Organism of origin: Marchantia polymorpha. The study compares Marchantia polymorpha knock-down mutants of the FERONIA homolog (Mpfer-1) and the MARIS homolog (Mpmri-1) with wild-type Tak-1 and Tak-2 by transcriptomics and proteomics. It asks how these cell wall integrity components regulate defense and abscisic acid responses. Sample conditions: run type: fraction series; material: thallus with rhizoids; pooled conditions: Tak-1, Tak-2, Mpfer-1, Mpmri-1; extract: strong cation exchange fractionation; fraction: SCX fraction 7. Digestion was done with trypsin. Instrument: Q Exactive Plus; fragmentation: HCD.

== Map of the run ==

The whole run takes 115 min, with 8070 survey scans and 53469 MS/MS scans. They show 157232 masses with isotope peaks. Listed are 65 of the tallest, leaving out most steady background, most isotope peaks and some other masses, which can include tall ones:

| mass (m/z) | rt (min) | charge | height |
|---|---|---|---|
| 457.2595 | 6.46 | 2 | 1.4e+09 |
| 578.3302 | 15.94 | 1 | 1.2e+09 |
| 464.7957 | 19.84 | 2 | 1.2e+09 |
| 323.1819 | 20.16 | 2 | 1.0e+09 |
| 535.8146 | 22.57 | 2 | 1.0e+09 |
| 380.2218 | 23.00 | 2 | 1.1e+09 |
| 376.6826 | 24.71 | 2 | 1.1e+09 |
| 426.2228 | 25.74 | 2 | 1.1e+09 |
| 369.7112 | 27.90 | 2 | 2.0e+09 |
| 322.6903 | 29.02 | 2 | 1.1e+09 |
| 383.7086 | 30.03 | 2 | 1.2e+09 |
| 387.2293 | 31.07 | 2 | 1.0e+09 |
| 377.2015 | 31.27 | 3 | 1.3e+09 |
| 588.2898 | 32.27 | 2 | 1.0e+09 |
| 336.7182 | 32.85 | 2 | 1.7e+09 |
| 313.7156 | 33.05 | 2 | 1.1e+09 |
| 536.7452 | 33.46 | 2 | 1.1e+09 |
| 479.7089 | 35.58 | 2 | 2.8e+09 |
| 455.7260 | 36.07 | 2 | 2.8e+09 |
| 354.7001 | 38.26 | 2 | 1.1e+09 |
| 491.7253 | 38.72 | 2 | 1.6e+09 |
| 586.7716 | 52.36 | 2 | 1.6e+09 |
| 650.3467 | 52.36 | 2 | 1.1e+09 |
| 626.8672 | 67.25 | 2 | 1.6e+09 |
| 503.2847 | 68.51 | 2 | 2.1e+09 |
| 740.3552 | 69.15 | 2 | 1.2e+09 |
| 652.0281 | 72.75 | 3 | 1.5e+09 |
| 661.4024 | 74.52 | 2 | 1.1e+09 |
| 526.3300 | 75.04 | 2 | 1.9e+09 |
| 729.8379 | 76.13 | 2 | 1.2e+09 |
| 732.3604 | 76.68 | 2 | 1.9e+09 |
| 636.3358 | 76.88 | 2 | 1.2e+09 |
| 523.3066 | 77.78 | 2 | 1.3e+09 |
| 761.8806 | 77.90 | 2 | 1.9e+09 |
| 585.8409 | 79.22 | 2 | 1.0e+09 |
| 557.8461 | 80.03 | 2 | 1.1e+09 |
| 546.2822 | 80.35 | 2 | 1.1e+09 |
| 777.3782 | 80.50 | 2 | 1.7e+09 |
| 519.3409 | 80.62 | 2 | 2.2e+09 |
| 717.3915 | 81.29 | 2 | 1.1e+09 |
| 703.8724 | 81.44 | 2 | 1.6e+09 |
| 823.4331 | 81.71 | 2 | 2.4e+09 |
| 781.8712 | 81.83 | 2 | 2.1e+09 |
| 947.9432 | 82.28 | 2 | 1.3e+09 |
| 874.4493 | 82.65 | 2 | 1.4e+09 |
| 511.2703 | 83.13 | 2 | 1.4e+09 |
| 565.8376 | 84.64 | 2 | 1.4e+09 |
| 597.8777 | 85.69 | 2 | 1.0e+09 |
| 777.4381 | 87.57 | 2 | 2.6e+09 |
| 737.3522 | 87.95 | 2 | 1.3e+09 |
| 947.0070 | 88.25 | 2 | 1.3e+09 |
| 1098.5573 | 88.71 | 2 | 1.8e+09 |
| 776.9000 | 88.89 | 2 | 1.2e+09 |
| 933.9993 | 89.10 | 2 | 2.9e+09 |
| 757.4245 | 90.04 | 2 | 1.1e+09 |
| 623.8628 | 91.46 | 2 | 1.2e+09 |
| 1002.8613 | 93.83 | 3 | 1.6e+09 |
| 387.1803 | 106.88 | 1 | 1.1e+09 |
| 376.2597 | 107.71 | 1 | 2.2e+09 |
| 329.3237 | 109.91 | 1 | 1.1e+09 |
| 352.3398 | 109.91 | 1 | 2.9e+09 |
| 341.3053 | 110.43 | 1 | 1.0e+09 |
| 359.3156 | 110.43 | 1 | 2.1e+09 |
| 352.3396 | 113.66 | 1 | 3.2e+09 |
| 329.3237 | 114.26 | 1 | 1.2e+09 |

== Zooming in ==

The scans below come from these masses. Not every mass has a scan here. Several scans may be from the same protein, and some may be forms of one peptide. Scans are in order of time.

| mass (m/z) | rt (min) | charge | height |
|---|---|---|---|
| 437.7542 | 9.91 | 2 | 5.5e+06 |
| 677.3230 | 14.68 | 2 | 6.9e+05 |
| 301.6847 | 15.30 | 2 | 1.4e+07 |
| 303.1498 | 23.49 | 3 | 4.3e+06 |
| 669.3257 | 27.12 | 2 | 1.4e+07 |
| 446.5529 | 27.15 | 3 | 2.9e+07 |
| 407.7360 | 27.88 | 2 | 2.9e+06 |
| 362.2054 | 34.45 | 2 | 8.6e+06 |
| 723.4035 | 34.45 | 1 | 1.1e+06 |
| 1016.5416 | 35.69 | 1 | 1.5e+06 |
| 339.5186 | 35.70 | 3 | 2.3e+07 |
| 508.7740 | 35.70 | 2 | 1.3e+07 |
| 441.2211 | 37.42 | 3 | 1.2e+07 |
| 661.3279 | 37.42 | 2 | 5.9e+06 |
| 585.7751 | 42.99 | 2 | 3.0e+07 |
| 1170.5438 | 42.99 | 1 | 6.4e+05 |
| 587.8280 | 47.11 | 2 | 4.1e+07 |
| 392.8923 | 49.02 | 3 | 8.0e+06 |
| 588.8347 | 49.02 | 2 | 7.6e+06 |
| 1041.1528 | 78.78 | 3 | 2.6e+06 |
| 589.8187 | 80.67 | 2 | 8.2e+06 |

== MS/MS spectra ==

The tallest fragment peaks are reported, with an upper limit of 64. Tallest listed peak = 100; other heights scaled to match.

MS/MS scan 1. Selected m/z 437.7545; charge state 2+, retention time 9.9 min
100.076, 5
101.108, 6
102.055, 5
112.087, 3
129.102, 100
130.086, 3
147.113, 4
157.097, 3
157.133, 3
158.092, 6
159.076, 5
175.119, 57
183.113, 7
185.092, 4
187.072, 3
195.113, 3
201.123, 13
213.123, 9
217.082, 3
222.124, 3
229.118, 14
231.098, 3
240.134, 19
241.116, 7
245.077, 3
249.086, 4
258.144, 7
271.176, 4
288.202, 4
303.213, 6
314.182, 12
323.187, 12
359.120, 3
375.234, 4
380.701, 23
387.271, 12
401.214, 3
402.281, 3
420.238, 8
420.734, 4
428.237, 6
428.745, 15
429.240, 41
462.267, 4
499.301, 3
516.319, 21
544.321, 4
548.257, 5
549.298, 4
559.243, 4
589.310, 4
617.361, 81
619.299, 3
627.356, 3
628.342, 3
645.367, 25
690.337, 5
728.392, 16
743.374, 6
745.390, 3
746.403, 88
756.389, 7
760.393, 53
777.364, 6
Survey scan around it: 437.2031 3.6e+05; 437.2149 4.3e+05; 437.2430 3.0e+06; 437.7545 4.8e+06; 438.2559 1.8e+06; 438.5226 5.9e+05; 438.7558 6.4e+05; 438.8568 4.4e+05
First choice: KETEVLR
Certainty: 0.99
From: CCHC-type domain-containing protein (Mp_1g02250, A0AAF6AKN3)
Fragment ions: y1 = 175.119, y2 = 288.202, y3 = 387.271, y5 = 617.361, y6 = 746.403, b2 = 258.144, y1-NH3 = 158.092, y2-NH3 = 271.176, y6-H2O = 728.392, b2-H2O = 240.134, b2-NH3 = 241.116, a1 = 101.108, prec-H2O²⁺ = 428.745, prec-NH3²⁺ = 429.240, int(EV-CO) = 201.123, int(EV) = 229.118, int(ET) = 231.098, immonium E = 102.055, immonium R-NH3 = 112.087

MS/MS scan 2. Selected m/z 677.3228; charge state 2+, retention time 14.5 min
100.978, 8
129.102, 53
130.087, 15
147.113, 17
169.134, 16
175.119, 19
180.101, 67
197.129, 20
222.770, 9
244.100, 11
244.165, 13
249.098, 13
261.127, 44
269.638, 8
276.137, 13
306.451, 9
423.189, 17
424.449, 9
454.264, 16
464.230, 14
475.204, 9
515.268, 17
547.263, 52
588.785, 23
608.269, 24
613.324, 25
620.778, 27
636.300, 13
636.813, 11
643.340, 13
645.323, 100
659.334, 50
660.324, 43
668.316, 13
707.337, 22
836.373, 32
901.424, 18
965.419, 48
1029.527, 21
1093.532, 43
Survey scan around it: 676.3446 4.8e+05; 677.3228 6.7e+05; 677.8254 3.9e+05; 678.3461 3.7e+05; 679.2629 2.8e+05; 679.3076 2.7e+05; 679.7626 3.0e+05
First choice: LM[Oxidation]KEEVANM[Oxidation]EK
Certainty: 0.99
From: CCHC-type domain-containing protein (Mp_1g02250, A0AAF6AKN3)
Fragment ions: y1 = 147.113, y3 = 423.189, y5 = 608.269, y6 = 707.337, y7 = 836.373, y8 = 965.419, y9²⁺ = 547.263, y10²⁺ = 620.778, b2 = 261.127, y1-H2O = 129.102, y1-NH3 = 130.087, y6-CH4SO = 643.340, y8-CH4SO = 901.424, b2-CH4SO = 197.129, b4-CH4SO = 454.264, prec-CH4SO²⁺ = 645.323, prec-H2O²⁺ = 668.316

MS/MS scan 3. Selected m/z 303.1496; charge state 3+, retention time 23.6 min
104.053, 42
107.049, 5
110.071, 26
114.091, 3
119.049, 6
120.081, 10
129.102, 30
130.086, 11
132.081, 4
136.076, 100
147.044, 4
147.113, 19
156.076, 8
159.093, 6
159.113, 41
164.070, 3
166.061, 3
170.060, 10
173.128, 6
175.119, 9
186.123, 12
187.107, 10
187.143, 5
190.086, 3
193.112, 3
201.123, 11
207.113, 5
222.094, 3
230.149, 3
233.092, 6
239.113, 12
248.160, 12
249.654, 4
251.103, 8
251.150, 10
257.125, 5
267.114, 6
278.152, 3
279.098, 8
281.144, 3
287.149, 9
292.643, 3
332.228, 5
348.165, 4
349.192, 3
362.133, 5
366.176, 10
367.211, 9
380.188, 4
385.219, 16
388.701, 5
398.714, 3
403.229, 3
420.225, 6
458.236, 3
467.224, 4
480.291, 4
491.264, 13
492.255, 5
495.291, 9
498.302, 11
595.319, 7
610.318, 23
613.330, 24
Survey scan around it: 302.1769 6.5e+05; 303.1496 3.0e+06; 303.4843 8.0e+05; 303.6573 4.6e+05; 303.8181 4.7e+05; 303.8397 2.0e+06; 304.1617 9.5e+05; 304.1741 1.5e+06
First choice: MYDIHTK
Certainty: 0.99
From: Large ribosomal subunit protein uL23 N-terminal domain-containing protein (AXG93_773s1900, A0A176WA95)
Fragment ions: y1 = 147.113, y2 = 248.160, y3 = 385.219, y3²⁺ = 193.112, y4 = 498.302, y4²⁺ = 249.654, y5 = 613.330, y6²⁺ = 388.701, y1-H2O = 129.102, y1-NH3 = 130.086, y2-H2O = 230.149, y3-H2O = 367.211, y4-H2O = 480.291, y5-H2O = 595.319, y6-NH3²⁺ = 380.188, a2 = 267.114, int(HT) = 239.113, int(YD-CO) = 251.103, int(IH) = 251.150, int(YD) = 279.098, int(DIH) = 366.176, int(DIHT) = 467.224, immonium M = 104.053, immonium H = 110.071, immonium Y = 136.076

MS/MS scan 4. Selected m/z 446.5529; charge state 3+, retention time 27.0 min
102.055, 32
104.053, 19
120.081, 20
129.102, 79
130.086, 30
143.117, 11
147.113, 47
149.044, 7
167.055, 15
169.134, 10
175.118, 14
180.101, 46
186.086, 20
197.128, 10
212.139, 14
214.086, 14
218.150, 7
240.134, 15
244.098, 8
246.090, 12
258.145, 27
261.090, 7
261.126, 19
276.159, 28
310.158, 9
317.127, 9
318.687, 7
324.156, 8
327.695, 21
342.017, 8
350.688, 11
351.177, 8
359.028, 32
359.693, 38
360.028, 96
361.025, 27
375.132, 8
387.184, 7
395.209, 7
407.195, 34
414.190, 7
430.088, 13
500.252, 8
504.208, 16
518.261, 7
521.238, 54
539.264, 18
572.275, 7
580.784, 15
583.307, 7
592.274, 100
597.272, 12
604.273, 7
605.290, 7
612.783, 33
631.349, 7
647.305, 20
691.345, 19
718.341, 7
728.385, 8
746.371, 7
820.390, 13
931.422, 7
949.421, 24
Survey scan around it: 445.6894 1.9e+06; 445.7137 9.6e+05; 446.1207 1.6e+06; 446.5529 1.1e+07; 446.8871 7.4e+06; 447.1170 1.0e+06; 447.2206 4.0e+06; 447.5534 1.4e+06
Relative to scan 2, the neutral mass is about 15.99 Da lighter. Recurring here: that scan's b2 and y1. Shifted by that mass: scan 2's y3 to 407.195, y5 to 592.274, y6 to 691.345, y7 to 820.390, y8 to 949.421.
First choice: LM[Oxidation]KEEVANMEK
Certainty: 0.99
From: CCHC-type domain-containing protein (Mp_1g02250, A0AAF6AKN3)
Fragment ions: y1 = 147.113, y3 = 407.195, y4 = 521.238, y5 = 592.274, y6 = 691.345, y7 = 820.390, y8 = 949.421, y9²⁺ = 539.264, y10²⁺ = 612.783, b2 = 261.126, b4 = 518.261, b5 = 647.305, b5²⁺ = 324.156, b6 = 746.371, y1-H2O = 129.102, y1-NH3 = 130.086, y2-H2O = 258.145, y4-NH3 = 504.208, y8-H2O = 931.422, y10-CH4SO²⁺ = 580.784, y10-NH3²⁺ = 604.273, b2-CH4SO = 197.128, b4-H2O = 500.252, b5-CH4SO = 583.307, int(AN) = 186.086, int(NM) = 246.090, int(ME) = 261.090, int(ANM) = 317.127, int(NME) = 375.132, int(KEE) = 387.184, immonium E = 102.055, immonium M = 104.053

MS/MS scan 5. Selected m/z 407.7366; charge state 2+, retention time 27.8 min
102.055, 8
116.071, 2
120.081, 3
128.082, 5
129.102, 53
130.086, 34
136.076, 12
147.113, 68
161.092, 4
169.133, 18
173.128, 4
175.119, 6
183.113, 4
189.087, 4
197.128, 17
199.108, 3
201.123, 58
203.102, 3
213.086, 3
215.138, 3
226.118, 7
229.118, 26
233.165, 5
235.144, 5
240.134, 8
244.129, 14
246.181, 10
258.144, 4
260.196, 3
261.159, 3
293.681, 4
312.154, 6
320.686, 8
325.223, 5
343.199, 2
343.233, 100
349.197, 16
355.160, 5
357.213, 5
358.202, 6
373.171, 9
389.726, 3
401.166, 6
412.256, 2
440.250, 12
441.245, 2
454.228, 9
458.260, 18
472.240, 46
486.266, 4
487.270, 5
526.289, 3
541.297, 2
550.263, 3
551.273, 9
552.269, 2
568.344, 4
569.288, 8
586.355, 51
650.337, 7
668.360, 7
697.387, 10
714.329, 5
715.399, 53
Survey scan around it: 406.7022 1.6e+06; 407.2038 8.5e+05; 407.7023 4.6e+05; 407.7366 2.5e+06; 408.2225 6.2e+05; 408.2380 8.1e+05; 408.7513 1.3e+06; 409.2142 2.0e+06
First choice: KEVDPVK
Certainty: 0.98
From: CCHC-type domain-containing protein (Mp_1g02250, A0AAF6AKN3)
Fragment ions: y1 = 147.113, y2 = 246.181, y3 = 343.233, y4 = 458.260, b2 = 258.144, b3 = 357.213, b4 = 472.240, b5 = 569.288, b6 = 668.360, y1-H2O = 129.102, y1-NH3 = 130.086, y3-H2O = 325.223, y4-H2O = 440.250, b2-H2O = 240.134, b4-H2O = 454.228, b5-NH3 = 552.269, a5 = 541.297, int(PV-CO) = 169.133, int(PV) = 197.128, int(EV-CO) = 201.123, int(DP) = 213.086, int(EV) = 229.118, int(VDP) = 312.154, immonium E = 102.055

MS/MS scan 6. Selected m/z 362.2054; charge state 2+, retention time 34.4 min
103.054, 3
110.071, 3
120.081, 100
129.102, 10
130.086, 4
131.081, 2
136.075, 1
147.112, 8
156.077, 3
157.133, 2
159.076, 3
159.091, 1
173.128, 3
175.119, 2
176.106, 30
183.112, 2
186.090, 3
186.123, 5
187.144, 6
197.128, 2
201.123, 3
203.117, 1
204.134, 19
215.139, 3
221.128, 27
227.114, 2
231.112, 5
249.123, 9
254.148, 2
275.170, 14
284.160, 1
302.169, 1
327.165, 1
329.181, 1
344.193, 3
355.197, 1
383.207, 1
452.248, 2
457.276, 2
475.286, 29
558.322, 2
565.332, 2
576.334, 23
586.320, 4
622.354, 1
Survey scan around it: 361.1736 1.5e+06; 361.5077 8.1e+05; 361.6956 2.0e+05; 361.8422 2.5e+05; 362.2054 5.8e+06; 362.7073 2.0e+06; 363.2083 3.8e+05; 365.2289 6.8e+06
First choice: TGLGTFK
Certainty: 0.85
Runners-up: FTISAGK (0.10)
The fragments do not clearly separate these candidates.
From: ARID domain-containing protein (AXG93_3817s1340, A0A176W1Z8)
Fragment ions (first sequence): y1 = 147.112, y4 = 452.248, y5 = 565.332, y6 = 622.354, b2 = 159.076, b4 = 329.181, y1-H2O = 129.102, y1-NH3 = 130.086, b3-H2O = 254.148, a2 = 131.081, immonium F = 120.081

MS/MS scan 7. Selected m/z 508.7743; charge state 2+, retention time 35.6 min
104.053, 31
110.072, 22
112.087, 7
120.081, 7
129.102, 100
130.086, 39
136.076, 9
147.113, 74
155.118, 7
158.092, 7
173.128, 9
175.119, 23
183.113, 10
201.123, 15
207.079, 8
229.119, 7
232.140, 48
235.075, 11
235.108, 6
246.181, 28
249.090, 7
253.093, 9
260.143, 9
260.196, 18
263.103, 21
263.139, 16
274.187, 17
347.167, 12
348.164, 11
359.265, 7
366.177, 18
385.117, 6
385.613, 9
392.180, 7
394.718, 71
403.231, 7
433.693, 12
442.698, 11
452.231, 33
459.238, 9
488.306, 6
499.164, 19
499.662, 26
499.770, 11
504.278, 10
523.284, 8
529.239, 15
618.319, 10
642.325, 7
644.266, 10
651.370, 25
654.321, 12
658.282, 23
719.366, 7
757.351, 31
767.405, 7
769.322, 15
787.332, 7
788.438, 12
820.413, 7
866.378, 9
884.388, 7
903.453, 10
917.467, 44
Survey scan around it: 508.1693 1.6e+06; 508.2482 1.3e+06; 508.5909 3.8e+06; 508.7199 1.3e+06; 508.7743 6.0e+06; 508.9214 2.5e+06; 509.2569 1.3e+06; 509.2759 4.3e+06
First choice: LDHYEVLK
Certainty: 0.99
From: Large ribosomal subunit protein uL23 N-terminal domain-containing protein (AXG93_773s1900, A0A176WA95)
Fragment ions: y1 = 147.113, y2 = 260.196, y3 = 359.265, y4 = 488.306, y5 = 651.370, y6²⁺ = 394.718, y7 = 903.453, y7²⁺ = 452.231, b2 = 229.119, b3 = 366.177, b4 = 529.239, b5 = 658.282, b6 = 757.351, y1-H2O = 129.102, y1-NH3 = 130.086, b3-H2O = 348.164, a2 = 201.123, prec-H2O²⁺ = 499.770, int(DH) = 253.093, int(YEV) = 392.180, immonium H = 110.072, immonium Y = 136.076

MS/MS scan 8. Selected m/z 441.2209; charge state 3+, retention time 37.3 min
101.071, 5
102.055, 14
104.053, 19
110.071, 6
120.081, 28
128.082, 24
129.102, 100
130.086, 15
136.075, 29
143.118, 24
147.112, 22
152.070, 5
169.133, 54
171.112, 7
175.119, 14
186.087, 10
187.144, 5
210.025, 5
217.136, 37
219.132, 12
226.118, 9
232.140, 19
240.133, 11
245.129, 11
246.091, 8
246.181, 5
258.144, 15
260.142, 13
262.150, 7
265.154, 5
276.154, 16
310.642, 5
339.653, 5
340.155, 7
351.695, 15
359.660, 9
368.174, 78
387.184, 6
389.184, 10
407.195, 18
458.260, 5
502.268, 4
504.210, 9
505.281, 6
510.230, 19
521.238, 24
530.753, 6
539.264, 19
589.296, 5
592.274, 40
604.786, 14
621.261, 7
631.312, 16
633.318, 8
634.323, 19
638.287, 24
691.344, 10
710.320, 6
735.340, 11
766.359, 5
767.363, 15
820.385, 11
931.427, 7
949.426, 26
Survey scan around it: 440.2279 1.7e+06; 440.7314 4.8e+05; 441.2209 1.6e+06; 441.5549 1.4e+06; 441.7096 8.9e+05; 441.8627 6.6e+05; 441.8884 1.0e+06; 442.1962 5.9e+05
Compared with scan 4, the neutral mass is about 16.00 Da lighter. The peaks in common include scan 4's y1, y3, y4, y5, y6, y7, y8 and y9²⁺. Moved by the same mass, divided by the ion's charge: scan 4's b2 to 245.129, b4 to 502.268, b5 to 631.312, y10²⁺ to 604.786.
First choice: LMKEEVANMEK
Certainty: 0.99
From: CCHC-type domain-containing protein (Mp_1g02250, A0AAF6AKN3)
Fragment ions: y1 = 147.112, y2 = 276.154, y3 = 407.195, y4 = 521.238, y5 = 592.274, y6 = 691.344, y7 = 820.385, y8 = 949.426, y9²⁺ = 539.264, y10²⁺ = 604.786, b2 = 245.129, b4 = 502.268, b5 = 631.312, y1-H2O = 129.102, y1-NH3 = 130.086, y2-H2O = 258.144, y3-H2O = 389.184, y4-NH3 = 504.210, y9-NH3²⁺ = 530.753, a2 = 217.136, int(KEE) = 387.184, immonium E = 102.055, immonium M = 104.053

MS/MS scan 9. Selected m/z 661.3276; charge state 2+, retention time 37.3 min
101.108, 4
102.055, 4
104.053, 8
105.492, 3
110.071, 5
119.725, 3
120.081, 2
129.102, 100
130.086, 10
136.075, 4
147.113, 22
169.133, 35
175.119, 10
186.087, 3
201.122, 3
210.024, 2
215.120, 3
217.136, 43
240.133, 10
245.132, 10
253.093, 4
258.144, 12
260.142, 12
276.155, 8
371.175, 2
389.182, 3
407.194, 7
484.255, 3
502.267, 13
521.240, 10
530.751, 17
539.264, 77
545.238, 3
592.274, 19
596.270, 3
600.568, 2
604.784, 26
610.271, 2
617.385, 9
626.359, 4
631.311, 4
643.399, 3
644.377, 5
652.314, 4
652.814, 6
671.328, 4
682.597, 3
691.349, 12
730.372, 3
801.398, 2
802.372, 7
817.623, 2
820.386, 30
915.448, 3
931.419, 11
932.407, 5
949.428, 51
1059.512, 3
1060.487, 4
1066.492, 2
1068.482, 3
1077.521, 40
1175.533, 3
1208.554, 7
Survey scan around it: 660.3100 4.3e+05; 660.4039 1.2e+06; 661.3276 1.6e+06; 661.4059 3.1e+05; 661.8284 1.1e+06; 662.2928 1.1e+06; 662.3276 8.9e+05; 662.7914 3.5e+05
The same neutral mass as scan 8, in a different charge state and at about the same time. Shared peaks include scan 8's y3, y4, y5, y6, y7, y8, y9²⁺ and y10²⁺.
First choice: LMKEEVANMEK
Certainty: 0.99
From: CCHC-type domain-containing protein (Mp_1g02250, A0AAF6AKN3)
Fragment ions: y1 = 147.113, y2 = 276.155, y3 = 407.194, y4 = 521.240, y5 = 592.274, y6 = 691.349, y7 = 820.386, y8 = 949.428, y9 = 1077.521, y9²⁺ = 539.264, y10 = 1208.554, y10²⁺ = 604.784, b2 = 245.132, b4 = 502.267, b5 = 631.311, b6 = 730.372, b10 = 1175.533, y1-H2O = 129.102, y1-NH3 = 130.086, y2-H2O = 258.144, y3-H2O = 389.182, y7-H2O = 802.372, y8-H2O = 931.419, y8-NH3 = 932.407, y9-H2O = 1059.512, y9-NH3 = 1060.487, y9-NH3²⁺ = 530.751, y10-NH3²⁺ = 596.270, b4-H2O = 484.255, a2 = 217.136, prec-NH3²⁺ = 652.814, int(AN) = 186.087, int(MK) = 260.142, immonium K = 101.108, immonium E = 102.055, immonium M = 104.053

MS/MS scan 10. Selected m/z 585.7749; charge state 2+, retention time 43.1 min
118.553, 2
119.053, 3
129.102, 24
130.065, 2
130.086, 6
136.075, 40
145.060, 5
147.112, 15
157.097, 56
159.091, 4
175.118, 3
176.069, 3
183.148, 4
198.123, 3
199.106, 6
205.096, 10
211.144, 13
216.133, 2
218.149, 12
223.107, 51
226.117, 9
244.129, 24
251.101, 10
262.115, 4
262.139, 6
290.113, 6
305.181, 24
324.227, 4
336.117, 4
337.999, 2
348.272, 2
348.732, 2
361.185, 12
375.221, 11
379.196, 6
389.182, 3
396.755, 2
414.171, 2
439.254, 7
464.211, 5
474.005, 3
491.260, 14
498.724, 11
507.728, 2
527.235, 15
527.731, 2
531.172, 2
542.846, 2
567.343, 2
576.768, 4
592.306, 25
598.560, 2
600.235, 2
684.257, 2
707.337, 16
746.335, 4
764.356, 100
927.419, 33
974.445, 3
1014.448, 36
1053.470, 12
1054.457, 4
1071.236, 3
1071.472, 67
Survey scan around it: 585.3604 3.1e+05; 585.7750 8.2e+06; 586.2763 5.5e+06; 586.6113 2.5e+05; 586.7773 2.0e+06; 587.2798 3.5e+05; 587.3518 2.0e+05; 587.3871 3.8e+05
First choice: VGSYGDTWSAK
Certainty: 0.99
From: CCHC-type domain-containing protein (Mp_1g02250, A0AAF6AKN3)
Fragment ions: y1 = 147.112, y2 = 218.149, y3 = 305.181, y4 = 491.260, y5 = 592.306, y6 = 707.337, y7 = 764.356, y8 = 927.419, y9 = 1014.448, y9²⁺ = 507.728, y10 = 1071.472, b2 = 157.097, b3 = 244.129, b5 = 464.211, y1-NH3 = 130.086, y9-H2O²⁺ = 498.724, y10-H2O = 1053.470, y10-H2O²⁺ = 527.235, y10-NH3²⁺ = 527.731, b3-H2O = 226.117, b4-H2O = 389.182, a2 = 129.102, a3 = 216.133, prec-H2O²⁺ = 576.768, int(GS) = 145.060, int(SY-CO) = 223.107, int(SY) = 251.101, int(YGD) = 336.117, immonium Y = 136.075, immonium W = 159.091

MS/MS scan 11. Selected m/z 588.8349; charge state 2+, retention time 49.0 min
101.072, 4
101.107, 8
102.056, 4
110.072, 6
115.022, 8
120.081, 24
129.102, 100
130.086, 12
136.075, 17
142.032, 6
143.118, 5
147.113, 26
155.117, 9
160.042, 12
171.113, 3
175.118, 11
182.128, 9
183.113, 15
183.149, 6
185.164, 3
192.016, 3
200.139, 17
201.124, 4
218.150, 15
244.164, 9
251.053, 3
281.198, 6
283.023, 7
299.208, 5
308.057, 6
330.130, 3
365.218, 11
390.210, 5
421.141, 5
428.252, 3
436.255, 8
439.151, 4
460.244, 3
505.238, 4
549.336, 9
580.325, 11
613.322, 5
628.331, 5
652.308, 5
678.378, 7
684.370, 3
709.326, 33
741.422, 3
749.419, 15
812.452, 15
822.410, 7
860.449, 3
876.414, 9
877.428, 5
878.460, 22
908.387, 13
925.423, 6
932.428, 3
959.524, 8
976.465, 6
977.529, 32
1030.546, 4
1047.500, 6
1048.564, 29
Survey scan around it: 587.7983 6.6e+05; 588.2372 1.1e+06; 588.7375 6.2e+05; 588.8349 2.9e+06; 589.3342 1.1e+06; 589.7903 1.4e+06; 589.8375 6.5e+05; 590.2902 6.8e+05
First choice: KAVEAELAFAK
Certainty: 0.99
From: CCHC-type domain-containing protein (Mp_1g02250, A0AAF6AKN3)
Fragment ions: y1 = 147.113, y2 = 218.150, y3 = 365.218, y4 = 436.255, y5 = 549.336, y6 = 678.378, y7 = 749.419, y8 = 878.460, y9 = 977.529, y10 = 1048.564, b2 = 200.139, b3 = 299.208, b4 = 428.252, b6 = 628.331, b7 = 741.422, b8 = 812.452, b9 = 959.524, b10 = 1030.546, y1-H2O = 129.102, y1-NH3 = 130.086, y2-NH3 = 201.124, y8-H2O = 860.449, b2-H2O = 182.128, b2-NH3 = 183.113, b3-H2O = 281.198, a1 = 101.107, prec-NH3²⁺ = 580.325, int(AV-CO) = 143.118, int(AV) = 171.113, int(EAE) = 330.130, immonium E = 102.056, immonium F = 120.081

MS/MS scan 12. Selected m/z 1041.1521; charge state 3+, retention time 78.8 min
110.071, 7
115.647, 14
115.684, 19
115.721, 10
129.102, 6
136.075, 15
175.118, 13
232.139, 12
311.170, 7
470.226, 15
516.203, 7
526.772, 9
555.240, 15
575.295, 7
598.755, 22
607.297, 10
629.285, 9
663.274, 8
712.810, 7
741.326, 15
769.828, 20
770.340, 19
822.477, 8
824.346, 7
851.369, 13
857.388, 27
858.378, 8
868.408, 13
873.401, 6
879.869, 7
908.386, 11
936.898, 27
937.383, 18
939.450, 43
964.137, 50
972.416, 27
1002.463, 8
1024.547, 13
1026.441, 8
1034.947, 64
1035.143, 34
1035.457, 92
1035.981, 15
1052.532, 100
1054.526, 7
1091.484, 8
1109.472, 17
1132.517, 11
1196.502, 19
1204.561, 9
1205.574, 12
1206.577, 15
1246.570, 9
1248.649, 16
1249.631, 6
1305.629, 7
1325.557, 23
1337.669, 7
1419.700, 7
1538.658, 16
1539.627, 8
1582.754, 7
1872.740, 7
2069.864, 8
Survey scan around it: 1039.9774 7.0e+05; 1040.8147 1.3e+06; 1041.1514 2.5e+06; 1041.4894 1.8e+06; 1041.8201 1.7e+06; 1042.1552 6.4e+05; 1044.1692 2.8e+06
First choice: DDERLPAAALPVGGGYGGVESHDSYNNFGR selected as M+1
Certainty: 0.99
From: CCHC-type domain-containing protein (Mp_1g02250, A0AAF6AKN3)
Fragment ions: y1 = 175.118, y2 = 232.139, y5 = 607.297, y7 = 857.388, y8 = 972.416, y9 = 1109.472, y9²⁺ = 555.240, y10 = 1196.502, y10²⁺ = 598.755, y11 = 1325.557, y11²⁺ = 663.274, y12²⁺ = 712.810, y13²⁺ = 741.326, y14 = 1538.658, y14²⁺ = 769.828, y15²⁺ = 851.369, y16²⁺ = 879.869, y17²⁺ = 908.386, y18²⁺ = 936.898, y20²⁺ = 1034.947, y21²⁺ = 1091.484, y25²⁺ = 1246.570, b4 = 516.203, b5 = 629.285, b8 = 868.408, b9 = 939.450, b9²⁺ = 470.226, b10 = 1052.532, b10²⁺ = 526.772, b11²⁺ = 575.295, b12 = 1248.649, b15 = 1419.700, b16 = 1582.754, b23²⁺ = 1132.517, y20-NH3²⁺ = 1026.441, prec-NH3³⁺ = 1035.143, int(PAAA) = 311.170, immonium H = 110.071, immonium Y = 136.075, y20²⁺ M+1 = 1035.457

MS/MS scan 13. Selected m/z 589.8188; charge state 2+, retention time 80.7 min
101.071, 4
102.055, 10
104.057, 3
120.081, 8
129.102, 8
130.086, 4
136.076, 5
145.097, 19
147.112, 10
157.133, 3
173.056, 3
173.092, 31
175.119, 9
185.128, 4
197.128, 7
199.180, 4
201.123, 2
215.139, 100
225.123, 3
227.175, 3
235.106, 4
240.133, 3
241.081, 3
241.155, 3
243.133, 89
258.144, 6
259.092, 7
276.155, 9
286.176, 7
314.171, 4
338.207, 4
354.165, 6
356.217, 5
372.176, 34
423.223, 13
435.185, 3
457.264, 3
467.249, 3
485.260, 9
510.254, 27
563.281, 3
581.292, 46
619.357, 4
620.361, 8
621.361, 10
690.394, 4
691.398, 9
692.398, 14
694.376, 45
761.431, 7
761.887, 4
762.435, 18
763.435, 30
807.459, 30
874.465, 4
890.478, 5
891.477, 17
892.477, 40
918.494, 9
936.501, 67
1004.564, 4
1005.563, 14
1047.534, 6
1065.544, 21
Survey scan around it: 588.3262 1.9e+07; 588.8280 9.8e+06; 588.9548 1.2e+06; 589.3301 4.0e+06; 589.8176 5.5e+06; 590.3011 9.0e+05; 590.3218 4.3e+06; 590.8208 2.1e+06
First choice: LEELLASFEK
Certainty: 0.99
From: CCHC-type domain-containing protein (Mp_1g02250, A0AAF6AKN3)
Fragment ions: y1 = 147.112, y2 = 276.155, y3 = 423.223, y4 = 510.254, y5 = 581.292, y6 = 694.376, y7 = 807.459, y8 = 936.501, y9 = 1065.544, b2 = 243.133, b3 = 372.176, b4 = 485.260, y1-H2O = 129.102, y1-NH3 = 130.086, y2-H2O = 258.144, y5-H2O = 563.281, y8-H2O = 918.494, y9-H2O = 1047.534, b2-H2O = 225.123, b3-H2O = 354.165, b4-H2O = 467.249, a2 = 215.139, a4 = 457.264, int(LA-CO) = 157.133, int(LA) = 185.128, int(LL-CO) = 199.180, int(LL) = 227.175, int(SF) = 235.106, int(EE-H2O) = 241.081, int(EE) = 259.092, int(ELL-H2O) = 338.207, int(ELL) = 356.217, int(ASFE) = 435.185, immonium E = 102.055, immonium F = 120.081
Probably co-isolated: TAIEAASMLLR/2 at m/z 588.33, with b2 = 173.092, y1 = 175.119, b3 = 286.176, y5 = 619.357, y6 = 690.394, y7 = 761.431, y8 = 890.478

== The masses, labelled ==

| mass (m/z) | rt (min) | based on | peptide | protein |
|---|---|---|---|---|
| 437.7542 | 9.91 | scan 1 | KETEVLR | CCHC-type domain-containing protein (A0AAF6AKN3) |
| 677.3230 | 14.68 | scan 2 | LM[Oxidation]KEEVANM[Oxidation]EK | CCHC-type domain-containing protein (A0AAF6AKN3) |
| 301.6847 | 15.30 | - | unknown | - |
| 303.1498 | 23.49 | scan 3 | MYDIHTK | Large ribosomal subunit protein uL23 N-terminal domain-containing protein (A0A176WA95) |
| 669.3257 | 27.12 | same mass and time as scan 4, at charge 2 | LM[Oxidation]KEEVANMEK | CCHC-type domain-containing protein (A0AAF6AKN3) |
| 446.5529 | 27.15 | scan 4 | LM[Oxidation]KEEVANMEK | CCHC-type domain-containing protein (A0AAF6AKN3) |
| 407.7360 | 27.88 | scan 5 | KEVDPVK | CCHC-type domain-containing protein (A0AAF6AKN3) |
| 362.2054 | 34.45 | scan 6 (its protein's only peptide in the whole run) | TGLGTFK | ARID domain-containing protein (A0A176W1Z8) (rests on one peptide) |
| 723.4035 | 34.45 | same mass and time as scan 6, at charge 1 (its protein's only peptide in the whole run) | TGLGTFK | ARID domain-containing protein (A0A176W1Z8) (rests on one peptide) |
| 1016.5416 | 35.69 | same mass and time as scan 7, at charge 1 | LDHYEVLK | Large ribosomal subunit protein uL23 N-terminal domain-containing protein (A0A176WA95) |
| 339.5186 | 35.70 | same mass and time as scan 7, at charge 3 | LDHYEVLK | Large ribosomal subunit protein uL23 N-terminal domain-containing protein (A0A176WA95) |
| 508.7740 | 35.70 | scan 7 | LDHYEVLK | Large ribosomal subunit protein uL23 N-terminal domain-containing protein (A0A176WA95) |
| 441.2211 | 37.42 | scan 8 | LMKEEVANMEK | CCHC-type domain-containing protein (A0AAF6AKN3) |
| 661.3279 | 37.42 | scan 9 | LMKEEVANMEK | CCHC-type domain-containing protein (A0AAF6AKN3) |
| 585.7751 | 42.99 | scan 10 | VGSYGDTWSAK | CCHC-type domain-containing protein (A0AAF6AKN3) |
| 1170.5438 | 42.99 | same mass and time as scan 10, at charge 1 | VGSYGDTWSAK | CCHC-type domain-containing protein (A0AAF6AKN3) |
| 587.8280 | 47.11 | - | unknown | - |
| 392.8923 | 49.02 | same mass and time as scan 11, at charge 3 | KAVEAELAFAK | CCHC-type domain-containing protein (A0AAF6AKN3) |
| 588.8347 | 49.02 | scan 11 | KAVEAELAFAK | CCHC-type domain-containing protein (A0AAF6AKN3) |
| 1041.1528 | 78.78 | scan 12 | DDERLPAAALPVGGGYGGVESHDSYNNFGR selected as M+1 | CCHC-type domain-containing protein (A0AAF6AKN3) |
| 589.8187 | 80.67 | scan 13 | LEELLASFEK | CCHC-type domain-containing protein (A0AAF6AKN3) |

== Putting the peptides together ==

- Scans 1, 2, 4, 5, 8, 9, 10, 11, 12 and 13: 7 peptides of CCHC-type domain-containing protein (Mp_1g02250, A0AAF6AKN3). These scans cover residues 56-62, 84-94, 99-105, 108-118, 120-129, 149-178 and 187-197 of its 350 residues.
- Scans 3 and 7: 2 peptides of Large ribosomal subunit protein uL23 N-terminal domain-containing protein (AXG93_773s1900, A0A176WA95). These scans cover residues 73-80 and 118-124 of its 158 residues.